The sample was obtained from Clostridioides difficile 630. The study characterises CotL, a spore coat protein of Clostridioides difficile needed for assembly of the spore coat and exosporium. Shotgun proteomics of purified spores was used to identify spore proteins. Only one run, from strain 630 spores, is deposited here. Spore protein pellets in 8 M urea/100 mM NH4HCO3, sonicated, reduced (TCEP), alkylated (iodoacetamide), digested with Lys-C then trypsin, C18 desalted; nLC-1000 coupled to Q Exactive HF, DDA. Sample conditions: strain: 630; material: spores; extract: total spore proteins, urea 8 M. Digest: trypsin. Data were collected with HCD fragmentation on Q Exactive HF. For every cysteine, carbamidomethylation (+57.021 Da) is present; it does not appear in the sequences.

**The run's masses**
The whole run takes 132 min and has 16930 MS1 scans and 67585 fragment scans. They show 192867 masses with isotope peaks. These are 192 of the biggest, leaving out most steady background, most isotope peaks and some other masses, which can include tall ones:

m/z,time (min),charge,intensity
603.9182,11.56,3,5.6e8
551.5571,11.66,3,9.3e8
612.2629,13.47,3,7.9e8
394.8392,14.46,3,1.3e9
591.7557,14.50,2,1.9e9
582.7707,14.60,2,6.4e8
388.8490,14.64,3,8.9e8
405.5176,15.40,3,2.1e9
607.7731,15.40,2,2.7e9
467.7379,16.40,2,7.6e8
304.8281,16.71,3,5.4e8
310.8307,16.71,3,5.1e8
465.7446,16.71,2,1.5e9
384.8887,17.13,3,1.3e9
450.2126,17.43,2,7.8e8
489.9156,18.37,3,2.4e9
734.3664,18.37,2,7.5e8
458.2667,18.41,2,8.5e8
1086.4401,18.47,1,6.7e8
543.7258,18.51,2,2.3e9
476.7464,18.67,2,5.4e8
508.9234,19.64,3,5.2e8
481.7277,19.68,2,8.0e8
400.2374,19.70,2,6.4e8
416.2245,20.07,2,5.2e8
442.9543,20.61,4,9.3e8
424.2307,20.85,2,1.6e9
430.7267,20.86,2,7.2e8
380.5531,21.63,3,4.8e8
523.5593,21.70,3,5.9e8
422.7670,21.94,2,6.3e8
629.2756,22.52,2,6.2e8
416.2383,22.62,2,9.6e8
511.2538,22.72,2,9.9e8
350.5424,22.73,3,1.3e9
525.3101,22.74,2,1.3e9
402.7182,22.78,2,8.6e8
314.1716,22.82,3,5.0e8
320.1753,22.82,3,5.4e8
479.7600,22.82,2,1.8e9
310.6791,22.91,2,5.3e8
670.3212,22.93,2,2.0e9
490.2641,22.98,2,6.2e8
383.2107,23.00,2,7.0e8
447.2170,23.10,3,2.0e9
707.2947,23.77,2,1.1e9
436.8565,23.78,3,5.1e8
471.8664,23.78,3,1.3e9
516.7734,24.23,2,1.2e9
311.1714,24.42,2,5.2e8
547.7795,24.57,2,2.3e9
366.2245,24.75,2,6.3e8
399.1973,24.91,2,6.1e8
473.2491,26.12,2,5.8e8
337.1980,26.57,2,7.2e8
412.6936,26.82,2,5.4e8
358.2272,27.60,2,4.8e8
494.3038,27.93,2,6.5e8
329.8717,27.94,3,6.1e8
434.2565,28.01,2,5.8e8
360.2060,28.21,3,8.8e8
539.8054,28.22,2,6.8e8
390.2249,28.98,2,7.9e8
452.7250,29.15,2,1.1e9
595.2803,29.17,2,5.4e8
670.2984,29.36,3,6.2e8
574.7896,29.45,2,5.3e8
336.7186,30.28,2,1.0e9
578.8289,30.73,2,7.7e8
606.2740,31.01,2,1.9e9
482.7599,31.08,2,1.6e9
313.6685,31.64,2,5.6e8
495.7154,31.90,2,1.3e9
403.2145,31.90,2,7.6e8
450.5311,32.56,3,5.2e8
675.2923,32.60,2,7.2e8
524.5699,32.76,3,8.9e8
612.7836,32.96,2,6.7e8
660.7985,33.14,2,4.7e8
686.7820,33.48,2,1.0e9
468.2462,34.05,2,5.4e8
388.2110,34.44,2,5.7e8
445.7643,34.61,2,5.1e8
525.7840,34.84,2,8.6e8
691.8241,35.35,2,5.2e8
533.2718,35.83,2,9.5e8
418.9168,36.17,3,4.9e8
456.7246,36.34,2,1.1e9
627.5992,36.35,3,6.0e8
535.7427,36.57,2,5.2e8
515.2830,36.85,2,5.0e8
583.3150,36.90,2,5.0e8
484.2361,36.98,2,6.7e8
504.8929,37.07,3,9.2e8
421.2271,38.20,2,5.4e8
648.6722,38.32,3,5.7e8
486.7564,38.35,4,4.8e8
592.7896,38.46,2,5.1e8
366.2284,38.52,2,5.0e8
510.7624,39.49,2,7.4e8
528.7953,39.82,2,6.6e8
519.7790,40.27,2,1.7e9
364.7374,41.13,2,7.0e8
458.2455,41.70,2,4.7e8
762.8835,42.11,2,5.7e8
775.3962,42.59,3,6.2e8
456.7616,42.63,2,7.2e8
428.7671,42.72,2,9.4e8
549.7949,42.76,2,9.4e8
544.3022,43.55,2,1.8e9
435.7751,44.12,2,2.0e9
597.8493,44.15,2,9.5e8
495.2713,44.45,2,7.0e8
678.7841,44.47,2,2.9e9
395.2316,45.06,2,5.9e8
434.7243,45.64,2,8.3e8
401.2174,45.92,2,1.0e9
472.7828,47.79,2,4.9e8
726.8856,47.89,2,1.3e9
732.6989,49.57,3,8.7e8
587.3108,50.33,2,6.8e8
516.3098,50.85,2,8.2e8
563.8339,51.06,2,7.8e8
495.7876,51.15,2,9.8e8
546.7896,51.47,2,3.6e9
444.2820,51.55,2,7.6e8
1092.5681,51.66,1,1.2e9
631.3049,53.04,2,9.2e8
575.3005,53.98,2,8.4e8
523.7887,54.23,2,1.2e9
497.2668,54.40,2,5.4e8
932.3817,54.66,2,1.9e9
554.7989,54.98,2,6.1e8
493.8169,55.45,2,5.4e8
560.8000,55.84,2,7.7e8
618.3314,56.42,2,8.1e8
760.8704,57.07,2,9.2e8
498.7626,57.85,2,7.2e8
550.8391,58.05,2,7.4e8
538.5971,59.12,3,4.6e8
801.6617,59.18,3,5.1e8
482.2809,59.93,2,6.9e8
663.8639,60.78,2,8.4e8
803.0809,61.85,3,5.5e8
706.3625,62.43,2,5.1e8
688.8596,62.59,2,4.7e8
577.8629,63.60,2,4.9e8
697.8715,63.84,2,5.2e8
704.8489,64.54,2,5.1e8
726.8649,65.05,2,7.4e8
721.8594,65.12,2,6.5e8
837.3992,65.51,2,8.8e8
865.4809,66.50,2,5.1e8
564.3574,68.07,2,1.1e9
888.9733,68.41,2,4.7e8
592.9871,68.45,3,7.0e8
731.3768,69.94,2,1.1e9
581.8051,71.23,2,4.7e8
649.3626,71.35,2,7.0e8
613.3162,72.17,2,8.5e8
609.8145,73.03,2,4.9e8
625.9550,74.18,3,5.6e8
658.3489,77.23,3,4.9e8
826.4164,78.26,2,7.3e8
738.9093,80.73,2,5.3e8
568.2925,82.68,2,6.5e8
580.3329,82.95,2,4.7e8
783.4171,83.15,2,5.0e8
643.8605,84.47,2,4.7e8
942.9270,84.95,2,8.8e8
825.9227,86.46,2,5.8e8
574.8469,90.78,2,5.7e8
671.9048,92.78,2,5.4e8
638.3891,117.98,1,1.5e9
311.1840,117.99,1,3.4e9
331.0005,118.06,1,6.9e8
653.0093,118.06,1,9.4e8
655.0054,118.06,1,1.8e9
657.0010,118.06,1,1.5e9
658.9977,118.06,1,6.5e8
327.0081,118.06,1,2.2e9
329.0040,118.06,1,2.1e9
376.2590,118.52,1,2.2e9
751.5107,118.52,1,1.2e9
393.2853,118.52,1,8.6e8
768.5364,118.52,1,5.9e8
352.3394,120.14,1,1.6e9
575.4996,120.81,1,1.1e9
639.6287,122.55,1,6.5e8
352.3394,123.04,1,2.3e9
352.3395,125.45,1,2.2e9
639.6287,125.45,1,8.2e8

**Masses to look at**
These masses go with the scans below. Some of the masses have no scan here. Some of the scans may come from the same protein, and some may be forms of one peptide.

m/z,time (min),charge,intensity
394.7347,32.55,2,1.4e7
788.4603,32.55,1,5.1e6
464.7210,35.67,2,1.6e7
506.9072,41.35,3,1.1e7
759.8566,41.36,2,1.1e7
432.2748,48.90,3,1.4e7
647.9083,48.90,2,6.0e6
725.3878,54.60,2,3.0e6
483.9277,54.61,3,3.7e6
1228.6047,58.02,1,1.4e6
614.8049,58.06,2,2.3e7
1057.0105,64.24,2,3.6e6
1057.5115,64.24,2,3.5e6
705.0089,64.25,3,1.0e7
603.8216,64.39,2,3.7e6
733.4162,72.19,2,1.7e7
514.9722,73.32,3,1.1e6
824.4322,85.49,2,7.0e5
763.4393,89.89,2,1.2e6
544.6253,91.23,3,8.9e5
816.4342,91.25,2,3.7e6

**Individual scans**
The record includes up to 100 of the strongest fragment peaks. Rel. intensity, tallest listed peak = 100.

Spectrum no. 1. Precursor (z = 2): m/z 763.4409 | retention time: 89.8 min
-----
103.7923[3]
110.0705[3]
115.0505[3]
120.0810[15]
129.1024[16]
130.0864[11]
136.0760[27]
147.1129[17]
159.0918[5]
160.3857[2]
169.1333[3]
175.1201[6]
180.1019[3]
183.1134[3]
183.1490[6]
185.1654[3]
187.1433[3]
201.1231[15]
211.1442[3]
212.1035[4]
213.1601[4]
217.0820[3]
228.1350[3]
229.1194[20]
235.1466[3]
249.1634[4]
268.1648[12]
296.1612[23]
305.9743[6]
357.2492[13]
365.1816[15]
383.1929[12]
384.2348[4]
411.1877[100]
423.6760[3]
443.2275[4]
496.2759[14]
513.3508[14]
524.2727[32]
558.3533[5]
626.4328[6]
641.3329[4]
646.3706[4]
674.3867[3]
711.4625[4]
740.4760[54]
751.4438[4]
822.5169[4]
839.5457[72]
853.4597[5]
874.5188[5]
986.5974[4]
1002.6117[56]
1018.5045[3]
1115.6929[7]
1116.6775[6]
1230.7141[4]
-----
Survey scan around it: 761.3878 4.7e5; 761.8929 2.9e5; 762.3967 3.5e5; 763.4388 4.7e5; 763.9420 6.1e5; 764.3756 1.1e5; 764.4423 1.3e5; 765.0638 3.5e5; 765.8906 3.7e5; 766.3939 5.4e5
Assignment: [Gln->pyro-Glu]-QALDLYVNLRPIK
Assignment confidence: near certain, 99%
From: Isocitrate dehydrogenase NAD-dependent (icd, Q18A33)
Fragment annotation:
- 129.1024: y1-H2O
- 130.0864: y1-NH3
- 136.0760: Imm-Y
- 147.1129: y1
- 183.1490: internal PI-CO
- 201.1231: internal LD-CO
- 211.1442: internal PI
- 228.1350: internal NL
- 229.1194: internal LD
- 268.1648: a3
- 296.1612: b3
- 357.2492: y3
- 383.1929: a4
- 384.2348: internal NLR
- 411.1877: b4
- 496.2759: a5
- 513.3508: y4
- 524.2727: b5
- 558.3533: y9^2+
- 626.4328: y5
- 740.4760: y6
- 822.5169: y7-NH3
- 839.5457: y7
- 1002.6117: y8
- 1115.6929: y9
- 1230.7141: y10

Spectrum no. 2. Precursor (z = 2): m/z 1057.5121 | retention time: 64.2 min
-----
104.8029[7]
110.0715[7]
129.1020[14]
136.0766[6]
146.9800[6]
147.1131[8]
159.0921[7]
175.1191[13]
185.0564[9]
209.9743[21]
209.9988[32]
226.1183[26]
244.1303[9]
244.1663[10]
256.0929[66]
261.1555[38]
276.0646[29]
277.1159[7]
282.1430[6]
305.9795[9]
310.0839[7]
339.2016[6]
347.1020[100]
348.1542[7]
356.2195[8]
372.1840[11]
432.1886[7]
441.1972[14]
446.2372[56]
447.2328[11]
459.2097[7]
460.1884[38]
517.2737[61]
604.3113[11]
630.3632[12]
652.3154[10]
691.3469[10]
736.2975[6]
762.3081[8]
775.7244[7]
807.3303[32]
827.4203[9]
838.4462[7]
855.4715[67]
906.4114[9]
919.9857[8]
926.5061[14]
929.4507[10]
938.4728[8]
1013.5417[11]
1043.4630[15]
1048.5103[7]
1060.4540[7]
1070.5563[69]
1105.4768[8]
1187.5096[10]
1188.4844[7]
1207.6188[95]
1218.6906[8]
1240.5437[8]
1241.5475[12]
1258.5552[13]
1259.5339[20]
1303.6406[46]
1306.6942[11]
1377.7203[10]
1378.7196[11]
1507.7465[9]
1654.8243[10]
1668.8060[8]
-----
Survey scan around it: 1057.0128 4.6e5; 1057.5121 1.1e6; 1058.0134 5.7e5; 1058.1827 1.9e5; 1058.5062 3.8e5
Assignment: DCAIFEAVHGSAPQIAGQNK selected as M+1
Assignment confidence: near certain, 99%
From: Isocitrate dehydrogenase NAD-dependent (icd, Q18A33)
Fragment annotation:
- 110.0715: Imm-H
- 129.1020: y1-H2O
- 147.1131: y1
- 226.1183: internal PQ
- 244.1303: y2-NH3
- 261.1555: y2
- 276.0646: b2
- 277.1159: internal FE
- 339.2016: internal PQI
- 347.1020: b3
- 348.1542: internal FEA
- 372.1840: y3-NH3
- 432.1886: a4
- 446.2372: y4
- 460.1884: b4
- 517.2737: y5
- 604.3113: y12^2+
- 630.3632: y6
- 736.2975: b6
- 807.3303: b7
- 827.4203: y16^2+
- 838.4462: y8-NH3
- 855.4715: y8
- 906.4114: b8
- 926.5061: y9
- 1013.5417: y10
- 1043.4630: b9
- 1048.5103: precursor-NH3^2+
- 1070.5563: y11
- 1187.5096: b11
- 1207.6188: y12
- 1240.5437: b12-H2O
- 1241.5475: b12-H2O 13C
- 1258.5552: b12
- 1306.6942: y13
- 1377.7203: y14
- 1378.7196: y14 13C

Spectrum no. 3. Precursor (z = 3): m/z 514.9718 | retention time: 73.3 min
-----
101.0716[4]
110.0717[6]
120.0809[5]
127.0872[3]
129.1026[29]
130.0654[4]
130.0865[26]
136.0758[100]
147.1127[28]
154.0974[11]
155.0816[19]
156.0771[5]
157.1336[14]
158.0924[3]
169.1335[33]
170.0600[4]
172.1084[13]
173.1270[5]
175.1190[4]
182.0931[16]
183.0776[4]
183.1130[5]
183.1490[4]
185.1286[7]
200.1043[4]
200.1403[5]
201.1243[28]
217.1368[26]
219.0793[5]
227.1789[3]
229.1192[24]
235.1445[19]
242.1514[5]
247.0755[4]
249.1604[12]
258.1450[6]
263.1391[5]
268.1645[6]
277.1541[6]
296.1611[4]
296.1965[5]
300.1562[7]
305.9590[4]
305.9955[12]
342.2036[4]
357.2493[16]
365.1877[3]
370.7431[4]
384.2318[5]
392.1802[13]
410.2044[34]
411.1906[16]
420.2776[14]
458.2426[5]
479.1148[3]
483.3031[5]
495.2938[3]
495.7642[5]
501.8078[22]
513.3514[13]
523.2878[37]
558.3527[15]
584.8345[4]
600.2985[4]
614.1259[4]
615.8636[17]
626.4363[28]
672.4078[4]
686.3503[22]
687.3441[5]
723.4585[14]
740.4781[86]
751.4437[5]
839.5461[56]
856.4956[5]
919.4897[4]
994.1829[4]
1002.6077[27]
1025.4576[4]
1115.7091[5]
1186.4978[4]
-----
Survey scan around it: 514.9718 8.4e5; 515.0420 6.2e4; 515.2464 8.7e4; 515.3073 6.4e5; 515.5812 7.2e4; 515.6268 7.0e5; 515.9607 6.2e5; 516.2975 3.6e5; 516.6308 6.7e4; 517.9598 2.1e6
Compared with scan 1, this peptide measures about 17.03 Da heavier. The peaks in common include scan 1's y1, y3, y4, y5, y6, y7, y8 and y9^2+.
Assignment: QALDLYVNLRPIK
Assignment confidence: near certain, 99%
From: Isocitrate dehydrogenase NAD-dependent (icd, Q18A33)
Fragment annotation:
- 101.0716: a1
- 129.1026: y1-H2O
- 130.0865: y1-NH3
- 136.0758: Imm-Y
- 147.1127: y1
- 157.1336: internal AL-CO
- 172.1084: a2
- 182.0931: b2-H2O
- 183.0776: b2-NH3
- 185.1286: internal AL
- 200.1043: b2
- 201.1243: internal LD-CO
- 229.1192: internal LD
- 235.1445: internal YV-CO
- 249.1604: internal LY-CO
- 263.1391: internal YV
- 277.1541: internal LY
- 296.1611: b3-NH3
- 300.1562: internal ALD
- 342.2036: internal LDL
- 357.2493: y3
- 370.7431: y6^2+
- 392.1802: internal DLY
- 410.2044: b4-H2O
- 411.1906: b4-NH3
- 420.2776: y7^2+
- 483.3031: internal VNLR
- 501.8078: y8^2+
- 513.3514: y4
- 523.2878: b5-H2O
- 558.3527: y9^2+
- 584.8345: b10-H2O^2+
- 615.8636: y10^2+
- 626.4363: y5
- 672.4078: y11^2+
- 686.3503: b6-H2O
- 687.3441: b6-NH3
- 723.4585: y6-NH3
- 740.4781: y6
- 839.5461: y7
- 1002.6077: y8

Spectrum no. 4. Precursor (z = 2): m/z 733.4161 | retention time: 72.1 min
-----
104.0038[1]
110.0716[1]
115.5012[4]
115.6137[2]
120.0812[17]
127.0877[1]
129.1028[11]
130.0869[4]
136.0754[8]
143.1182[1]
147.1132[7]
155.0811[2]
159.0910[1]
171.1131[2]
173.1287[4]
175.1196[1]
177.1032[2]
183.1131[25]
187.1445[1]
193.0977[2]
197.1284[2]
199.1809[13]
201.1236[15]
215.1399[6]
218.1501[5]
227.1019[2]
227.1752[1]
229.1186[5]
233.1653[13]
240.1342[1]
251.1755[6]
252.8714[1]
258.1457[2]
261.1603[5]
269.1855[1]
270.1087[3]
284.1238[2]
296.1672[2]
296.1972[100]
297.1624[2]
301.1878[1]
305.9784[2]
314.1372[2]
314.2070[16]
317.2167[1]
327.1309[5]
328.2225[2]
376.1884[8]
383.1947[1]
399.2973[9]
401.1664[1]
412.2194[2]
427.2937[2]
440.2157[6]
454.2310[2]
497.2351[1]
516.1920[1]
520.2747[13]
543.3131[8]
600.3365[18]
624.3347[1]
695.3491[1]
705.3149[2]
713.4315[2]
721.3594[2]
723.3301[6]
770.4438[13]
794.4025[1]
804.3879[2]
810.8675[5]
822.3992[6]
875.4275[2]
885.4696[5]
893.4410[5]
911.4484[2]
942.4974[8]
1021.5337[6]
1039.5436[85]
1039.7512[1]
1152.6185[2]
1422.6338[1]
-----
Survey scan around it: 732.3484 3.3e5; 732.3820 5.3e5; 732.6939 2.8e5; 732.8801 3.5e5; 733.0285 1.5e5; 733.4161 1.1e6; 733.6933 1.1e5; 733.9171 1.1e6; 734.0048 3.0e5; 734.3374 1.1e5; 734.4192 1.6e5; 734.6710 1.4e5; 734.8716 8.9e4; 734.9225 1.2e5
Assignment: VTLIPGDGIGPEVAK
Assignment confidence: near certain, 99%
From: Isocitrate dehydrogenase NAD-dependent (icd, Q18A33)
Fragment annotation:
- 127.0877: internal PG-CO
- 129.1028: y1-H2O
- 130.0869: y1-NH3
- 143.1182: internal GI-CO
- 147.1132: y1
- 155.0811: internal PG
- 171.1131: internal GI
- 173.1287: a2
- 183.1131: b2-H2O
- 187.1445: internal TL-CO
- 197.1284: internal TL-H2O
- 199.1809: internal LI-CO
- 201.1236: b2
- 215.1399: internal TL
- 218.1501: y2
- 227.1019: internal PE
- 227.1752: internal LI
- 229.1186: internal EV
- 270.1087: internal PGD
- 284.1238: internal GPE
- 296.1972: b3-H2O
- 314.2070: b3
- 317.2167: y3
- 327.1309: internal PGDG
- 328.2225: internal TLI
- 383.1947: internal IPGD
- 399.2973: a4
- 427.2937: b4
- 440.2157: internal PGDGI
- 497.2351: internal PGDGIG
- 520.2747: y11^2+
- 543.3131: y5
- 600.3365: y6
- 713.4315: y7
- 770.4438: y8
- 885.4696: y9
- 942.4974: y10
- 1021.5337: y11-H2O
- 1039.5436: y11
- 1152.6185: y12

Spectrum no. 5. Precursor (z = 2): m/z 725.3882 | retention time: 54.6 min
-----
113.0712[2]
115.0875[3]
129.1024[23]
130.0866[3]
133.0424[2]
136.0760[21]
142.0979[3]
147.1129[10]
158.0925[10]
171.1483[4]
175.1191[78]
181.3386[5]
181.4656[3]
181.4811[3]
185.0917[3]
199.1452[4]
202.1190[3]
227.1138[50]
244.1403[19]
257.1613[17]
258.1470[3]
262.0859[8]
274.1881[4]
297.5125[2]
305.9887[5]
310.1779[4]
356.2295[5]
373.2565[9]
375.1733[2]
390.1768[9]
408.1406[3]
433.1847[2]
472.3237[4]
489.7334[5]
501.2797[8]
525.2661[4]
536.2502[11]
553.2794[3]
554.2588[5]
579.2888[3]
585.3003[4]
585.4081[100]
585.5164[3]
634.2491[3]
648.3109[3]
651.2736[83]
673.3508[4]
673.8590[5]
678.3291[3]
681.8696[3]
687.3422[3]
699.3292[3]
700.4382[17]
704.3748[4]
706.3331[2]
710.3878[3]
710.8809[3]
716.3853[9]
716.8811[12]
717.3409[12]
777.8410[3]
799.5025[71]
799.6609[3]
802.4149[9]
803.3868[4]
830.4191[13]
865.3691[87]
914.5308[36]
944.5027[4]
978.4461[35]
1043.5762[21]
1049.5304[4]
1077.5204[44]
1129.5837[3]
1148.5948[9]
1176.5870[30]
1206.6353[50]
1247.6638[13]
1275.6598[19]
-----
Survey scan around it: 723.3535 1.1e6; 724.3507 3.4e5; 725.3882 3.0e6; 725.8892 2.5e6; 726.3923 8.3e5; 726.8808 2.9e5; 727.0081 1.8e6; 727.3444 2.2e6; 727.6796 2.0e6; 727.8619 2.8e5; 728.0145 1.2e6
Assignment: SRYEDVDLVVVR
Assignment confidence: near certain, 99%
From: Isocitrate dehydrogenase NAD-dependent (icd, Q18A33)
Fragment annotation:
- 136.0760: Imm-Y
- 158.0925: y1-NH3
- 171.1483: internal VV-CO
- 175.1191: y1
- 199.1452: internal VV
- 227.1138: b2-NH3
- 244.1403: b2
- 257.1613: y2-NH3
- 274.1881: y2
- 356.2295: y3-NH3
- 373.2565: y3
- 390.1768: b3-NH3
- 408.1406: internal YED
- 433.1847: b7^2+
- 472.3237: y4
- 489.7334: b8^2+
- 536.2502: b4
- 585.4081: y5
- 634.2491: b5-NH3
- 651.2736: b5
- 681.8696: y11^2+
- 700.4382: y6
- 716.3853: precursor-H2O^2+
- 716.8811: precursor-NH3^2+
- 799.5025: y7
- 865.3691: b7
- 914.5308: y8
- 978.4461: b8
- 1043.5762: y9
- 1049.5304: a9
- 1077.5204: b9
- 1148.5948: a10
- 1176.5870: b10
- 1206.6353: y10
- 1247.6638: a11
- 1275.6598: b11

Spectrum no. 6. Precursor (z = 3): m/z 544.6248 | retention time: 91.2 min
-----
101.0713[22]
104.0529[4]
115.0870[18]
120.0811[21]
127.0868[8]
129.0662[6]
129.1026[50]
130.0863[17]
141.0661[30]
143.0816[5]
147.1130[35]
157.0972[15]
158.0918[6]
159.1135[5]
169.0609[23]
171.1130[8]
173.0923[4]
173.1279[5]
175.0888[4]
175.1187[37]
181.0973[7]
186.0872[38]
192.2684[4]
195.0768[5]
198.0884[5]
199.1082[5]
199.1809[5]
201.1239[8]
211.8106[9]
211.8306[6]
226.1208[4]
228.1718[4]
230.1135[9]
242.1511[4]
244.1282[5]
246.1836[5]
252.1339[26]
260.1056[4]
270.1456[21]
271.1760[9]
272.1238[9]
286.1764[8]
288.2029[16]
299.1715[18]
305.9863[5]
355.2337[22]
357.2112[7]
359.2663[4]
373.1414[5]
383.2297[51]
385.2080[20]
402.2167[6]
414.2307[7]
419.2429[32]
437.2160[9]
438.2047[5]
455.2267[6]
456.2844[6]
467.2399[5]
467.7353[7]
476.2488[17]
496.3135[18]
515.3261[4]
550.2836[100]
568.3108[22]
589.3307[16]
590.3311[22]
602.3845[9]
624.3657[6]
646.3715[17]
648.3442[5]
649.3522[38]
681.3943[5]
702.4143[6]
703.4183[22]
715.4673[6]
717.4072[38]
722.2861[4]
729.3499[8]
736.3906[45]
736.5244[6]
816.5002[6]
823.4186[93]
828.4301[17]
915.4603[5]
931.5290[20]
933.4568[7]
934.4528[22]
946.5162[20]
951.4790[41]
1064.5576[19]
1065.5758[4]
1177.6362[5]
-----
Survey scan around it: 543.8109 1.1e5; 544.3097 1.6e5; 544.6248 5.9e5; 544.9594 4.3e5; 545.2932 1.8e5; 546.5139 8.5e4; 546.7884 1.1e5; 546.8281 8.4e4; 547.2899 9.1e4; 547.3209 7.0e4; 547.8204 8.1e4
Assignment: ANPTALIQSSVMMLR
Assignment confidence: near certain, 99%
From: Isocitrate dehydrogenase NAD-dependent (icd, Q18A33)
Fragment annotation:
- 101.0713: Imm-Q
- 104.0529: Imm-M
- 158.0918: a2
- 169.0609: b2-NH3
- 171.1130: internal PT-CO
- 173.0923: internal TA
- 175.1187: y1
- 181.0973: internal PT-H2O
- 186.0872: b2
- 199.1082: internal PT
- 242.1511: internal IQ
- 252.1339: internal PTA-H2O
- 270.1456: internal PTA
- 271.1760: y2-NH3
- 286.1764: internal TAL
- 288.2029: y2
- 355.2337: internal LIQ
- 383.2297: internal PTAL
- 402.2167: y3-NH3
- 419.2429: y3
- 437.2160: b5-H2O
- 438.2047: b5-NH3
- 455.2267: b5
- 467.2399: y8-H2O^2+
- 467.7353: y8-NH3^2+
- 476.2488: y8^2+
- 496.3135: internal PTALI
- 550.2836: y4
- 568.3108: b6
- 589.3307: y10^2+
- 649.3522: y5
- 681.3943: b7
- 736.3906: y6
- 823.4186: y7
- 933.4568: y8-H2O
- 934.4528: y8-NH3
- 951.4790: y8
- 1064.5576: y9
- 1177.6362: y10

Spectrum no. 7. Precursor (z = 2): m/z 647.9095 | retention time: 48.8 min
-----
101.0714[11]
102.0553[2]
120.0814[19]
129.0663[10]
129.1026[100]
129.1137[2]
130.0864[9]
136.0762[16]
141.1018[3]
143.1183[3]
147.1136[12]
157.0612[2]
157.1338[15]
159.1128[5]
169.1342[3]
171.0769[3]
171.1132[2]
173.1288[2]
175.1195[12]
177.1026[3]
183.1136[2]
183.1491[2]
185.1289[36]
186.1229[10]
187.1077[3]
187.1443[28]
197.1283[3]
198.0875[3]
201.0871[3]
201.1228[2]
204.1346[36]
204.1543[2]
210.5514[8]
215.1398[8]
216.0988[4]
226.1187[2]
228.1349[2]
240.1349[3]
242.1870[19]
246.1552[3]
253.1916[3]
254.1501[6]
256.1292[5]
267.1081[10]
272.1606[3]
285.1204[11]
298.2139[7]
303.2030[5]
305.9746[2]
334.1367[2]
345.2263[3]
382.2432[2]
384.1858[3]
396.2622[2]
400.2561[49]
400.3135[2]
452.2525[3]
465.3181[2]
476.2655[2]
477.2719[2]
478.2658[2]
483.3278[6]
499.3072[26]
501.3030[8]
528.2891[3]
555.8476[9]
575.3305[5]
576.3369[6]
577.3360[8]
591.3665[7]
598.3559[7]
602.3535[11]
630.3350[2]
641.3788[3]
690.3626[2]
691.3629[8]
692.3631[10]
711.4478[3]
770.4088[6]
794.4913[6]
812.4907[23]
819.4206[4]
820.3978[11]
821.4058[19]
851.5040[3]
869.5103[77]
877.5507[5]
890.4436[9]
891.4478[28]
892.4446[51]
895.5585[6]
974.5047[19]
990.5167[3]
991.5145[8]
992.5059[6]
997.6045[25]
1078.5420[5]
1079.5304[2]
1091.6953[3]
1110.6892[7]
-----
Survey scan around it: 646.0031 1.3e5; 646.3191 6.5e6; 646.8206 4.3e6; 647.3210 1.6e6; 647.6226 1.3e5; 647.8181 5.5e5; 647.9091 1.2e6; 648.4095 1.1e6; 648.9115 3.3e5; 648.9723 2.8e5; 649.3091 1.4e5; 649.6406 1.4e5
Assignment: IAIKGPITTPVGK
Assignment confidence: near certain, 99%
From: Isocitrate dehydrogenase NAD-dependent (icd, Q18A33)
Fragment annotation:
- 129.1026: y1-H2O
- 130.0864: y1-NH3
- 147.1136: y1
- 157.1338: a2
- 169.1342: internal PV-CO
- 185.1289: b2
- 186.1229: y2-H2O
- 187.1077: y2-NH3
- 187.1443: internal IT-CO
- 197.1283: internal PV
- 204.1346: y2
- 215.1398: internal IT
- 242.1870: internal IK
- 254.1501: internal PVG
- 298.2139: b3
- 303.2030: y3
- 382.2432: y4-H2O
- 396.2622: internal IKGP
- 400.2561: y4
- 465.3181: b5-H2O
- 483.3278: b5
- 499.3072: y10^2+
- 501.3030: y5
- 555.8476: y11^2+
- 591.3665: y12^2+
- 602.3535: y6
- 812.4907: y8
- 851.5040: y9-H2O
- 869.5103: y9
- 877.5507: b9-H2O
- 895.5585: b9
- 997.6045: y10
- 1091.6953: b11
- 1110.6892: y11
Another precursor seems to contribute: GASSVAEDVMVAR [z=2] - b2 129.0663, y1 175.1195, b3 216.0988, y2 246.1552, y3 345.2263, y4 476.2655, y5 575.3305, y6 690.3626, y8 890.4436

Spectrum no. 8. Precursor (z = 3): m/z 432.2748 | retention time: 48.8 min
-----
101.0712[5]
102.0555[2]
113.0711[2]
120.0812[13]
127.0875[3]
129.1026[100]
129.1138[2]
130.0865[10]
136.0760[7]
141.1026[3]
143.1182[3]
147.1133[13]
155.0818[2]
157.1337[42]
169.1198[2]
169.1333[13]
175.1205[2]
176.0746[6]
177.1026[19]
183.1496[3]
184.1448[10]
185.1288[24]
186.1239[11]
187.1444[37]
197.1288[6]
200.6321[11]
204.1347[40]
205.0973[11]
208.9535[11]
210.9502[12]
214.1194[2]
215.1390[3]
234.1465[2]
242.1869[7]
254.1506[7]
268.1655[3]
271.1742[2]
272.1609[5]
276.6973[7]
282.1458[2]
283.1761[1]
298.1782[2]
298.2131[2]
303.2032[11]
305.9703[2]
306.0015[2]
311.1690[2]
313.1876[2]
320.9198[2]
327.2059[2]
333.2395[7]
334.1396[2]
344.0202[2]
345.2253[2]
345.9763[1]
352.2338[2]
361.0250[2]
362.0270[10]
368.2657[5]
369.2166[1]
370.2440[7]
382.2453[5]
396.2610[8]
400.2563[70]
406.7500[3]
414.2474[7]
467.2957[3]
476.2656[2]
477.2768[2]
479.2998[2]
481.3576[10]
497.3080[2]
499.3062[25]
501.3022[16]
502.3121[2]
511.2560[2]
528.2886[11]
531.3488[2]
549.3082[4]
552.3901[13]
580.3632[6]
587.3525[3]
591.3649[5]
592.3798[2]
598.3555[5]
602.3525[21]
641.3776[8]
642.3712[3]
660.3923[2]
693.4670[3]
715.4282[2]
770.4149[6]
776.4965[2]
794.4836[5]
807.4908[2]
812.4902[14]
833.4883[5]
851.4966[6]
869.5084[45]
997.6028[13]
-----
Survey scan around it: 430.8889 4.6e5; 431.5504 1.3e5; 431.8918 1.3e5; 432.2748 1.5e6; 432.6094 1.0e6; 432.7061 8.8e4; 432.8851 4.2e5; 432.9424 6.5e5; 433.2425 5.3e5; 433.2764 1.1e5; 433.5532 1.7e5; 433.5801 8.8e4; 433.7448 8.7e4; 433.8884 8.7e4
Same neutral mass as scan 7, in a different charge state and at about the same time. Shared peaks include scan 7's y4, y5, y6, y8, y9, y10, y10^2+ and y12^2+.
Assignment: IAIKGPITTPVGK
Assignment confidence: near certain, 99%
From: Isocitrate dehydrogenase NAD-dependent (icd, Q18A33)
Fragment annotation:
- 127.0875: internal GP-CO
- 129.1026: y1-H2O
- 130.0865: y1-NH3
- 147.1133: y1
- 155.0818: internal GP
- 157.1337: a2
- 169.1333: internal PV-CO
- 185.1288: b2
- 186.1239: y2-H2O
- 187.1444: internal IT-CO
- 197.1288: internal PV
- 200.6321: y4^2+
- 204.1347: y2
- 215.1390: internal IT
- 242.1869: internal IK
- 254.1506: internal PVG
- 268.1655: internal GPI
- 283.1761: internal KGP
- 298.1782: internal TPV
- 298.2131: b3
- 303.2032: y3
- 369.2166: internal GPIT
- 370.2440: internal AIKG
- 382.2453: y4-H2O
- 396.2610: internal IKGP
- 400.2563: y4
- 406.7500: y8^2+
- 499.3062: y10^2+
- 501.3022: y5
- 591.3649: y12^2+
- 602.3525: y6
- 693.4670: b7
- 794.4836: y8-H2O
- 812.4902: y8
- 851.4966: y9-H2O
- 869.5084: y9
- 997.6028: y10

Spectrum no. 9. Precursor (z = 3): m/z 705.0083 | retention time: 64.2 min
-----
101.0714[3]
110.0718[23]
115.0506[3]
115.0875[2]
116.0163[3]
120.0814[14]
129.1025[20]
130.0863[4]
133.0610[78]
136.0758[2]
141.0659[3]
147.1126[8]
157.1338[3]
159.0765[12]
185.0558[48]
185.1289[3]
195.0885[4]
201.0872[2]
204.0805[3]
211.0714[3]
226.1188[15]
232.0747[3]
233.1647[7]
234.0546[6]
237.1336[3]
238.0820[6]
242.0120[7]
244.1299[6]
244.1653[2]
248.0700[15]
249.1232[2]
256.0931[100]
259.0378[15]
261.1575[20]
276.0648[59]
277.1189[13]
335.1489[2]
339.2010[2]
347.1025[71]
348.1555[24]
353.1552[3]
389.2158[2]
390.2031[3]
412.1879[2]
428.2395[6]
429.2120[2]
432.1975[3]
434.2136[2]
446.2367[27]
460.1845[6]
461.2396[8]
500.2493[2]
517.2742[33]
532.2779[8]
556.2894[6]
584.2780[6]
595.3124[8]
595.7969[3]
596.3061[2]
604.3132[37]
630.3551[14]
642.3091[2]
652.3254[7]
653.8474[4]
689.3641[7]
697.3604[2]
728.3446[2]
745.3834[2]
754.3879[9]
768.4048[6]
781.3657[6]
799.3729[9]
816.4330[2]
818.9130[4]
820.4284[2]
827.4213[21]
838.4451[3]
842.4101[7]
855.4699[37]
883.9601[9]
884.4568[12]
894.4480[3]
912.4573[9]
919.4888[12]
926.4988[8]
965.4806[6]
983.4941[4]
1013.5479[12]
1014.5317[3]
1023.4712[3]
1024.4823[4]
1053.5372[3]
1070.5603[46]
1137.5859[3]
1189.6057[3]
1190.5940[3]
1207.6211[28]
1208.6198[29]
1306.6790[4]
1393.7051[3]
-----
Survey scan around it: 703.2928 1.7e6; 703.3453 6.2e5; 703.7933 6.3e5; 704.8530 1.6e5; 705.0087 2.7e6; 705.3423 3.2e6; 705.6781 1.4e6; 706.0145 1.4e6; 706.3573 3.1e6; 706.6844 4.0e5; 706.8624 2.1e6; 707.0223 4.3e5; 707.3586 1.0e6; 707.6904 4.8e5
Assignment: DCAIFEAVHGSAPQIAGQNK
Assignment confidence: near certain, 99%
From: Isocitrate dehydrogenase NAD-dependent (icd, Q18A33)
Fragment annotation:
- 101.0714: Imm-Q
- 110.0718: Imm-H
- 120.0814: Imm-F
- 129.1025: y1-H2O
- 130.0863: y1-NH3
- 141.0659: internal SA-H2O
- 147.1126: y1
- 157.1338: internal AI-CO
- 159.0765: internal SA
- 185.1289: internal AI
- 195.0885: internal HG
- 201.0872: internal EA
- 204.0805: internal CA-CO
- 226.1188: internal PQ
- 232.0747: internal CA
- 237.1336: internal VH
- 244.1299: y2-NH3
- 248.0700: a2
- 249.1232: internal FE-CO
- 261.1575: y2
- 276.0648: b2
- 277.1189: internal FE
- 339.2010: internal PQI
- 347.1025: b3
- 348.1555: internal FEA
- 353.1552: internal HGSA
- 389.2158: y3
- 390.2031: internal IFE
- 428.2395: y8^2+
- 429.2120: y4-NH3
- 446.2367: y4
- 460.1845: b4
- 461.2396: internal AIFE
- 500.2493: y5-NH3
- 517.2742: y5
- 595.3124: y12-H2O^2+
- 595.7969: y12-NH3^2+
- 604.3132: y12^2+
- 630.3551: y6
- 653.8474: y13^2+
- 689.3641: y14^2+
- 745.3834: y15-NH3^2+
- 818.9130: y16-NH3^2+
- 827.4213: y16^2+
- 838.4451: y8-NH3
- 855.4699: y8
- 883.9601: y17^2+
- 884.4568: y17^2+ 13C
- 919.4888: y18^2+
- 926.4988: y9
- 1013.5479: y10
- 1053.5372: y11-NH3
- 1070.5603: y11
- 1189.6057: y12-H2O
- 1190.5940: y12-NH3
- 1207.6211: y12
- 1208.6198: y12 13C
- 1306.6790: y13

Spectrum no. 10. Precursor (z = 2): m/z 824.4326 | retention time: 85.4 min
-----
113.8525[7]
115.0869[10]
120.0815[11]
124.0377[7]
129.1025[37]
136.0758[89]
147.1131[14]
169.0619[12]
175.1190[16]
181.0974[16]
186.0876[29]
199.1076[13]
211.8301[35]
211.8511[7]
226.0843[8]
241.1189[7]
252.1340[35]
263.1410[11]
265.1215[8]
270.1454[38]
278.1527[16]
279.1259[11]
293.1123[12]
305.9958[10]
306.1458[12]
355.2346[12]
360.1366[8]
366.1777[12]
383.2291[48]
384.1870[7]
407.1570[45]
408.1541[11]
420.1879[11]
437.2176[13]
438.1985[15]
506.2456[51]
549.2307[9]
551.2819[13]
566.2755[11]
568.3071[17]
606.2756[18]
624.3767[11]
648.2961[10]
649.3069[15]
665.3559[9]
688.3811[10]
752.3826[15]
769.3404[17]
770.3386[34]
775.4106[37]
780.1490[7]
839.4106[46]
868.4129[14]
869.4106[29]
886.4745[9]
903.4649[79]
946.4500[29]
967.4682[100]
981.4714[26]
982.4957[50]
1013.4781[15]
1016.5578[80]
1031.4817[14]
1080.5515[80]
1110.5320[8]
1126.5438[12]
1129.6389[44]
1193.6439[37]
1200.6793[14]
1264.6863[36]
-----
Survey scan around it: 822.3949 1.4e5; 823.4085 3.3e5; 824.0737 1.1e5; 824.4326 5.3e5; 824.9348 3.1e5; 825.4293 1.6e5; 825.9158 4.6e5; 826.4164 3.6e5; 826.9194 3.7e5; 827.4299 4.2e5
Relative to scan 6, this peptide measures about 16.00 Da heavier. Recurring here: scan 6's b2, b6 and y1. Moved by the same mass: scan 6's y4 to 566.2755, y5 to 665.3559, y6 to 752.3826, y7 to 839.4106, y8 to 967.4682.
Assignment: ANPTALIQSSVMM[Oxidation]LR
Assignment confidence: toss-up, 55%
Other contenders: ANPTALIQSSVM[Oxidation]MLR (toss-up, 45%)
The fragments leave the site open.
From: Isocitrate dehydrogenase NAD-dependent (icd, Q18A33)
Fragment annotation (best match):
- 169.0619: b2-NH3
- 175.1190: y1
- 186.0876: b2
- 252.1340: internal PTA-H2O
- 270.1454: internal PTA
- 355.2346: internal LIQ
- 366.1777: b4-H2O
- 383.2291: internal PTAL
- 384.1870: b4
- 437.2176: b5-H2O
- 438.1985: b5-NH3
- 551.2819: b6-NH3
- 566.2755: y4
- 568.3071: b6
- 665.3559: y5
- 688.3811: y6-CH4SO
- 752.3826: y6
- 775.4106: y7-CH4SO
- 839.4106: y7
- 967.4682: y8
- 1016.5578: y9-CH4SO
- 1080.5515: y9
- 1129.6389: y10-CH4SO
- 1193.6439: y10
- 1200.6793: y11-CH4SO
- 1264.6863: y11

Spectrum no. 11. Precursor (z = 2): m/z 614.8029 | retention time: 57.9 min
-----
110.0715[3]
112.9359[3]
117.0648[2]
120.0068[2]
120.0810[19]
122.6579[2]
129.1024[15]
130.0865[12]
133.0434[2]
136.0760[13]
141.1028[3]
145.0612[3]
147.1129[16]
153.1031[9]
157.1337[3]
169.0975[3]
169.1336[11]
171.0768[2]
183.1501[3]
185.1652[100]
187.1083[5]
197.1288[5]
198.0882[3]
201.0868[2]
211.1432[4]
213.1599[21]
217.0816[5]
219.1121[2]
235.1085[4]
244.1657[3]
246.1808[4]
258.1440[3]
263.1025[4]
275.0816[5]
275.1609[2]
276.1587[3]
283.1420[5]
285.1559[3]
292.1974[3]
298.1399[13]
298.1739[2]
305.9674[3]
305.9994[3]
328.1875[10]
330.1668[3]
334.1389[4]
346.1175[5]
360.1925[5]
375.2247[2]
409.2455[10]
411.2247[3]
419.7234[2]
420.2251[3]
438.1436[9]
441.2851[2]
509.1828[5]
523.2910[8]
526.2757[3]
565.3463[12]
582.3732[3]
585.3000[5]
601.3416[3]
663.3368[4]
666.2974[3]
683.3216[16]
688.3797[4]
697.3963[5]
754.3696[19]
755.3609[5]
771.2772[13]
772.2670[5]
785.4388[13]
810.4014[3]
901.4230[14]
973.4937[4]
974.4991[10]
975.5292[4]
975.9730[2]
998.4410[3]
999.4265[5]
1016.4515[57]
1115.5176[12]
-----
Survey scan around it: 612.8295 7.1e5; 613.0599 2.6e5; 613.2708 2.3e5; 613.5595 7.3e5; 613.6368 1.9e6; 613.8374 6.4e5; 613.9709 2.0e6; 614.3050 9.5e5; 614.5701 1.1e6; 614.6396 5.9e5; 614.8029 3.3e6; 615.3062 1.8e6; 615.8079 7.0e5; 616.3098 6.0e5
Assignment: IVDFACNYVK
Assignment confidence: near certain, 99%
From: Isocitrate dehydrogenase NAD-dependent (icd, Q18A33)
Fragment annotation:
- 120.0810: Imm-F
- 129.1024: y1-H2O
- 130.0865: y1-NH3
- 133.0434: Imm-C(cam)
- 136.0760: Imm-Y
- 147.1129: y1
- 185.1652: a2
- 213.1599: b2
- 219.1121: internal FA
- 235.1085: internal DF-CO
- 246.1808: y2
- 263.1025: internal DF
- 275.0816: internal CN
- 328.1875: b3
- 334.1389: internal DFA
- 346.1175: internal ACN
- 409.2455: y3
- 438.1436: internal CNY
- 509.1828: internal ACNY
- 523.2910: y4
- 666.2974: y5-NH3
- 683.3216: y5
- 901.4230: y7
- 998.4410: y8-H2O
- 999.4265: y8-NH3
- 1016.4515: y8
- 1115.5176: y9

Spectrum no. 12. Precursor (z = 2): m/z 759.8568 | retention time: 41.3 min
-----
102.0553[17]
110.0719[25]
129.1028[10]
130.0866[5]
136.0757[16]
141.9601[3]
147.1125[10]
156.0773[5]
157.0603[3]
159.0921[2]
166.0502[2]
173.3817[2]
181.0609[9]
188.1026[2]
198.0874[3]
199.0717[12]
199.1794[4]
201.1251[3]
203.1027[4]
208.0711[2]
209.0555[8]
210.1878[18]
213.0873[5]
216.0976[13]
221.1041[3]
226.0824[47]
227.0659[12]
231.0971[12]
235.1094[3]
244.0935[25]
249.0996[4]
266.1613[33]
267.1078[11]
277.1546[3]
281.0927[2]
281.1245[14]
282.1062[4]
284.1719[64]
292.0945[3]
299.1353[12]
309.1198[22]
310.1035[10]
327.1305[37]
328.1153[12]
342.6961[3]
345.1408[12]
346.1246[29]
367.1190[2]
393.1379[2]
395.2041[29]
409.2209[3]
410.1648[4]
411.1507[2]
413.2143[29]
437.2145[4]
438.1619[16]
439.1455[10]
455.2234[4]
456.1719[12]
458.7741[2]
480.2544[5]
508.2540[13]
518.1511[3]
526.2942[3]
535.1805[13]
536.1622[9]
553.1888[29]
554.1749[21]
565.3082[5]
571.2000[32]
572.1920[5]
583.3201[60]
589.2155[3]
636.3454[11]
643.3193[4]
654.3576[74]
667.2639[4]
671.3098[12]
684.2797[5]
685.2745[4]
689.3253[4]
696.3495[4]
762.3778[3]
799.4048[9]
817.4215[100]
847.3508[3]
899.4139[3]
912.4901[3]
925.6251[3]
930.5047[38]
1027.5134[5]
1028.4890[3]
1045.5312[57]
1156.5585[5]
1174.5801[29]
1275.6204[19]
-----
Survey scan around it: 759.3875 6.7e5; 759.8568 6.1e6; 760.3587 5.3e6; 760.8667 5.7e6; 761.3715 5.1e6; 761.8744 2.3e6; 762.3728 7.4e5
Assignment: ENTEDLYAGIEHK
Assignment confidence: near certain, 99%
From: Isocitrate dehydrogenase NAD-dependent (icd, Q18A33)
Fragment annotation:
- 102.0553: a1
- 110.0719: Imm-H
- 129.1028: y1-H2O
- 130.0866: y1-NH3
- 136.0757: Imm-Y
- 147.1125: y1
- 203.1027: internal TE-CO
- 213.0873: internal TE-H2O
- 216.0976: a2
- 226.0824: b2-H2O
- 227.0659: b2-NH3
- 231.0971: internal TE
- 235.1094: internal YA
- 244.0935: b2
- 249.0996: internal EH-H2O
- 266.1613: y2-H2O
- 267.1078: internal EH
- 277.1546: internal LY
- 284.1719: y2
- 327.1305: b3-H2O
- 328.1153: b3-NH3
- 345.1408: b3
- 346.1246: internal TED
- 395.2041: y3-H2O
- 413.2143: y3
- 437.2145: internal GIEH
- 456.1719: b4-H2O
- 526.2942: y4
- 565.3082: y5-H2O
- 571.2000: b5-H2O
- 583.3201: y5
- 589.2155: b5
- 636.3454: y6-H2O
- 654.3576: y6
- 684.2797: b6-H2O
- 685.2745: b6-NH3
- 799.4048: y7-H2O
- 817.4215: y7
- 847.3508: b7-H2O
- 912.4901: y8-H2O
- 930.5047: y8
- 1027.5134: y9-H2O
- 1045.5312: y9
- 1156.5585: y10-H2O
- 1174.5801: y10
- 1275.6204: y11

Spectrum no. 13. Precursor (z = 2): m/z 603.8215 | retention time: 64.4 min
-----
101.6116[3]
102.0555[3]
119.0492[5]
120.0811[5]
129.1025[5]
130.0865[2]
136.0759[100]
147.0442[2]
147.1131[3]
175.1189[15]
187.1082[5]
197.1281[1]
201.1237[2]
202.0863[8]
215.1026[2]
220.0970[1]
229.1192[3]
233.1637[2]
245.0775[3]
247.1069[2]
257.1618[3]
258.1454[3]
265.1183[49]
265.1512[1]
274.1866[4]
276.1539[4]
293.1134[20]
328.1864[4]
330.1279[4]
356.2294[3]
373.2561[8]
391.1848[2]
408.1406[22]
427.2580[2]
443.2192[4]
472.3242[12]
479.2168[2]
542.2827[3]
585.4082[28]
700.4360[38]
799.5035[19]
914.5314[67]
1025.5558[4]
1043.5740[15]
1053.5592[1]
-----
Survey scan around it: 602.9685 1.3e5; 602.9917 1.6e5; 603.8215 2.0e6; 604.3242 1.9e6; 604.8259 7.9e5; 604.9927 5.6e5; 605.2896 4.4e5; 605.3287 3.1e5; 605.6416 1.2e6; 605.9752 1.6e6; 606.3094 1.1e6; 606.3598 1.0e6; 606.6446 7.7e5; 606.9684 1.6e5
Against scan 5, the neutral mass is about 243.13 Da lighter. Recurring here: scan 5's y2, y3, y4, y5, y6, y7, y8 and y9. Shifted by that mass: scan 5's b4 to 293.1134 (b2 here), b5 to 408.1406 (b3 here).
Assignment: YEDVDLVVVR
Assignment confidence: near certain, 99%
From: Isocitrate dehydrogenase NAD-dependent (icd, Q18A33)
Fragment annotation:
- 102.0555: Imm-E
- 136.0759: Imm-Y
- 175.1189: y1
- 187.1082: internal DV-CO
- 201.1237: internal DL-CO
- 215.1026: internal DV
- 229.1192: internal DL
- 245.0775: internal ED
- 257.1618: y2-NH3
- 265.1183: a2
- 274.1866: y2
- 293.1134: b2
- 328.1864: internal VDL
- 330.1279: internal DVD
- 356.2294: y3-NH3
- 373.2561: y3
- 408.1406: b3
- 427.2580: internal VDLV
- 472.3242: y4
- 585.4082: y5
- 700.4360: y6
- 799.5035: y7
- 914.5314: y8
- 1025.5558: y9-H2O
- 1043.5740: y9

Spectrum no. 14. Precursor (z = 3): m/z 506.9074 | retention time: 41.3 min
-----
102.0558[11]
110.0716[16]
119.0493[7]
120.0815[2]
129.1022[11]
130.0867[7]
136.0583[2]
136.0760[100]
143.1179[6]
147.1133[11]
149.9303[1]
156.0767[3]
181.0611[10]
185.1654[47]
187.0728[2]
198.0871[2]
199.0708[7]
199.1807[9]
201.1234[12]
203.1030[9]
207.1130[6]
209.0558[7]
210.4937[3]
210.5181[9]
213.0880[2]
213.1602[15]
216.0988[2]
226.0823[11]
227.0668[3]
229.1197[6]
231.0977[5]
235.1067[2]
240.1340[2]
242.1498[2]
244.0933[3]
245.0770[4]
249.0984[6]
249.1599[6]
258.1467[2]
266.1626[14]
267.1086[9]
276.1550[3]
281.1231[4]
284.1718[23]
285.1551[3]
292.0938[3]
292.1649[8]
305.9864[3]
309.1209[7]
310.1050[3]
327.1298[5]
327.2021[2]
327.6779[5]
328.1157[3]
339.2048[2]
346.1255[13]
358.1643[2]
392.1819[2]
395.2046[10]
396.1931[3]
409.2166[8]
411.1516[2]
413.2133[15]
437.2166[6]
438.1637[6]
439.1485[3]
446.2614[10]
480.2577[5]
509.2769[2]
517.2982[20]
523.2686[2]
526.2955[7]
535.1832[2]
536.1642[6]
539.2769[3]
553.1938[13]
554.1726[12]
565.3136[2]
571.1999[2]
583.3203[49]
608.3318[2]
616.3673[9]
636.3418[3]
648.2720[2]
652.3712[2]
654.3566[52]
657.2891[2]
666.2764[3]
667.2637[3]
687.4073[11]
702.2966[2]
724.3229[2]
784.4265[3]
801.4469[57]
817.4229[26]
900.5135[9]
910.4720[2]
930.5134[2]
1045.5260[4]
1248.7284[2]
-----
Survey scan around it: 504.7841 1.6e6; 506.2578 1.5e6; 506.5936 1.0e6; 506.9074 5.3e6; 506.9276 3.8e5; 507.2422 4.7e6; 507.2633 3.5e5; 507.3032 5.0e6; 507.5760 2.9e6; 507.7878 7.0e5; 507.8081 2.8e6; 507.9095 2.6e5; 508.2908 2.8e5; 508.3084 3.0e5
The same neutral mass as scan 12, in a different charge state and at about the same time. Shared peaks include scan 12's y2, y3, y4, y5, y6, y7, y8 and y9.
Assignment: ENTEDLYAGIEHK
Assignment confidence: near certain, 99%
From: Isocitrate dehydrogenase NAD-dependent (icd, Q18A33)
Fragment annotation:
- 102.0558: a1
- 110.0716: Imm-H
- 129.1022: y1-H2O
- 130.0867: y1-NH3
- 136.0760: Imm-Y
- 147.1133: y1
- 201.1234: internal DL-CO
- 203.1030: internal TE-CO
- 207.1130: y3^2+
- 213.0880: internal TE-H2O
- 216.0988: a2
- 226.0823: b2-H2O
- 227.0668: b2-NH3
- 229.1197: internal DL
- 231.0977: internal TE
- 235.1067: internal YA
- 242.1498: internal AGI
- 244.0933: b2
- 245.0770: internal ED
- 249.0984: internal EH-H2O
- 266.1626: y2-H2O
- 267.1086: internal EH
- 284.1718: y2
- 292.1649: y5^2+
- 327.1298: b3-H2O
- 327.6779: y6^2+
- 328.1157: b3-NH3
- 346.1255: internal TED
- 358.1643: internal EDL
- 392.1819: internal DLY
- 395.2046: y3-H2O
- 396.1931: y3-NH3
- 409.2166: y7^2+
- 413.2133: y3
- 437.2166: internal GIEH
- 509.2769: y4-NH3
- 523.2686: y9^2+
- 526.2955: y4
- 565.3136: y5-H2O
- 571.1999: b5-H2O
- 583.3203: y5
- 636.3418: y6-H2O
- 654.3566: y6
- 702.2966: b6
- 817.4229: y7
- 930.5134: y8
- 1045.5260: y9

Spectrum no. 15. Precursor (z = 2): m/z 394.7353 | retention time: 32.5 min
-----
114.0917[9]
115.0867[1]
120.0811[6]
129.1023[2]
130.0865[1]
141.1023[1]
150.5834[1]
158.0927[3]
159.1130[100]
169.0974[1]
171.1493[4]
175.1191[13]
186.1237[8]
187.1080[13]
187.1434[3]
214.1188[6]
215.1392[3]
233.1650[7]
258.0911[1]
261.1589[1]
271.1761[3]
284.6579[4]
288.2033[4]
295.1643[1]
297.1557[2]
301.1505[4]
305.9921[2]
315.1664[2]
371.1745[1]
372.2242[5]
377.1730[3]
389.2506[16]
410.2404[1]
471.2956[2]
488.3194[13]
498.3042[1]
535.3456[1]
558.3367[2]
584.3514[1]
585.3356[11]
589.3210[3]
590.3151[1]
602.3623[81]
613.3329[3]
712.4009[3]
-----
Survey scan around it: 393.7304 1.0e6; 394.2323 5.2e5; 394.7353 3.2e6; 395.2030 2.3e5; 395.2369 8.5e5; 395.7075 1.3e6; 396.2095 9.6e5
Assignment: SVNVTLR
Assignment confidence: near certain, 99%
From: Isocitrate dehydrogenase NAD-dependent (icd, Q18A33)
Fragment annotation:
- 158.0927: y1-NH3
- 159.1130: a2
- 169.0974: b2-H2O
- 175.1191: y1
- 186.1237: internal VN-CO
- 187.1080: b2
- 187.1434: internal TL-CO
- 214.1188: internal VN
- 215.1392: internal TL
- 271.1761: y2-NH3
- 288.2033: y2
- 297.1557: internal NVT-H2O
- 301.1505: b3
- 315.1664: internal NVT
- 372.2242: y3-NH3
- 389.2506: y3
- 471.2956: y4-NH3
- 488.3194: y4
- 584.3514: y5-H2O
- 585.3356: y5-NH3
- 602.3623: y5

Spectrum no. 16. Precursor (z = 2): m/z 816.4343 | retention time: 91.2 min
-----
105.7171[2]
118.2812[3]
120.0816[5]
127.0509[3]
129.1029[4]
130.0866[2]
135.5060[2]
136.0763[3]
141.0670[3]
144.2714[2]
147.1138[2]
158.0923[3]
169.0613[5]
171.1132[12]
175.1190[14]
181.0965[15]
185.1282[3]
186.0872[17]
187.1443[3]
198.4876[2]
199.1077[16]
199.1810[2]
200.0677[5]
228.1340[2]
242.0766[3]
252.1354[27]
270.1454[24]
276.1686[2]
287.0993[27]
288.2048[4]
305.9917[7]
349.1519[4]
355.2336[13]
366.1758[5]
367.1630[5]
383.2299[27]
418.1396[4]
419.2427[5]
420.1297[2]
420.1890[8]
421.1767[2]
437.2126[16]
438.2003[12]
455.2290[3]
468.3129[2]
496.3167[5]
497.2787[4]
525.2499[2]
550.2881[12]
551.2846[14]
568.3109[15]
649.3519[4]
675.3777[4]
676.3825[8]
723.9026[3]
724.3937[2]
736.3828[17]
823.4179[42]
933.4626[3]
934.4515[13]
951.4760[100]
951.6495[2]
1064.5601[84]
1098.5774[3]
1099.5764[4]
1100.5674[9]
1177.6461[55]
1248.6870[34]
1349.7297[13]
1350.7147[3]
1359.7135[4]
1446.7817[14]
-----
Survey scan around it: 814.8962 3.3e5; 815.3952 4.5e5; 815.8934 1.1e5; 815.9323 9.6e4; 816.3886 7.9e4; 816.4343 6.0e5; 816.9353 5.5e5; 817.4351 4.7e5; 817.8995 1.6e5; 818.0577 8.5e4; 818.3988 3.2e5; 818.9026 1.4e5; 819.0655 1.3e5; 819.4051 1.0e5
Same neutral mass as scan 6, in a different charge state and at about the same time. Shared peaks include scan 6's y3, y4, y5, y6, y7, y8, y9 and y10.
Assignment: ANPTALIQSSVMMLR
Assignment confidence: near certain, 99%
From: Isocitrate dehydrogenase NAD-dependent (icd, Q18A33)
Fragment annotation:
- 158.0923: a2
- 169.0613: b2-NH3
- 171.1132: internal PT-CO
- 175.1190: y1
- 181.0965: internal PT-H2O
- 185.1282: internal AL
- 186.0872: b2
- 199.1077: internal PT
- 252.1354: internal PTA-H2O
- 270.1454: internal PTA
- 288.2048: y2
- 355.2336: internal LIQ
- 366.1758: b4-H2O
- 367.1630: b4-NH3
- 383.2299: internal PTAL
- 419.2427: y3
- 437.2126: b5-H2O
- 438.2003: b5-NH3
- 455.2290: b5
- 496.3167: internal PTALI
- 550.2881: y4
- 551.2846: b6-NH3
- 568.3109: b6
- 649.3519: y5
- 675.3777: y12^2+
- 723.9026: y13^2+
- 736.3828: y6
- 823.4179: y7
- 933.4626: y8-H2O
- 934.4515: y8-NH3
- 951.4760: y8
- 1064.5601: y9
- 1177.6461: y10
- 1248.6870: y11
- 1349.7297: y12
- 1446.7817: y13

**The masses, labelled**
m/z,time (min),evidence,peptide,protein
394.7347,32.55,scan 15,SVNVTLR,icd
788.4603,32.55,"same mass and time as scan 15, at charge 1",SVNVTLR,icd
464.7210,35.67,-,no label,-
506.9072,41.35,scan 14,ENTEDLYAGIEHK,icd
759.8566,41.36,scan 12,ENTEDLYAGIEHK,icd
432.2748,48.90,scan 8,IAIKGPITTPVGK,icd
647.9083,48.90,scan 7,IAIKGPITTPVGK,icd
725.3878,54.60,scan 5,SRYEDVDLVVVR,icd
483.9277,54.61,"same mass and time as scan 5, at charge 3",SRYEDVDLVVVR,icd
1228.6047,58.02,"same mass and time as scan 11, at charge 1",IVDFACNYVK,icd
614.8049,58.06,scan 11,IVDFACNYVK,icd
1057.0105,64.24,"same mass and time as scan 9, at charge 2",DCAIFEAVHGSAPQIAGQNK,icd
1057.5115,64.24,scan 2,DCAIFEAVHGSAPQIAGQNK selected as M+1,icd
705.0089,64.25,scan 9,DCAIFEAVHGSAPQIAGQNK,icd
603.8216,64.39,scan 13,YEDVDLVVVR,icd
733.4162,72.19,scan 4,VTLIPGDGIGPEVAK,icd
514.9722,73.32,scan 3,QALDLYVNLRPIK,icd
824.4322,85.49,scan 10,ANPTALIQSSVMM[Oxidation]LR (site uncertain),icd
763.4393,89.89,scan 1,[Gln->pyro-Glu]-QALDLYVNLRPIK,icd
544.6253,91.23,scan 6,ANPTALIQSSVMMLR,icd
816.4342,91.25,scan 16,ANPTALIQSSVMMLR,icd

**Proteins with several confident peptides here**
- Scans 1, 2, 3, 4, 5, 6, 7, 8, 9, 10, 11, 12, 13, 14, 15 and 16: 10 peptides of Isocitrate dehydrogenase NAD-dependent (icd, Q18A33). These scans cover residues 4-18, 63-75, 79-98, 105-129, 149-158 and 250-284 of its 331 residues.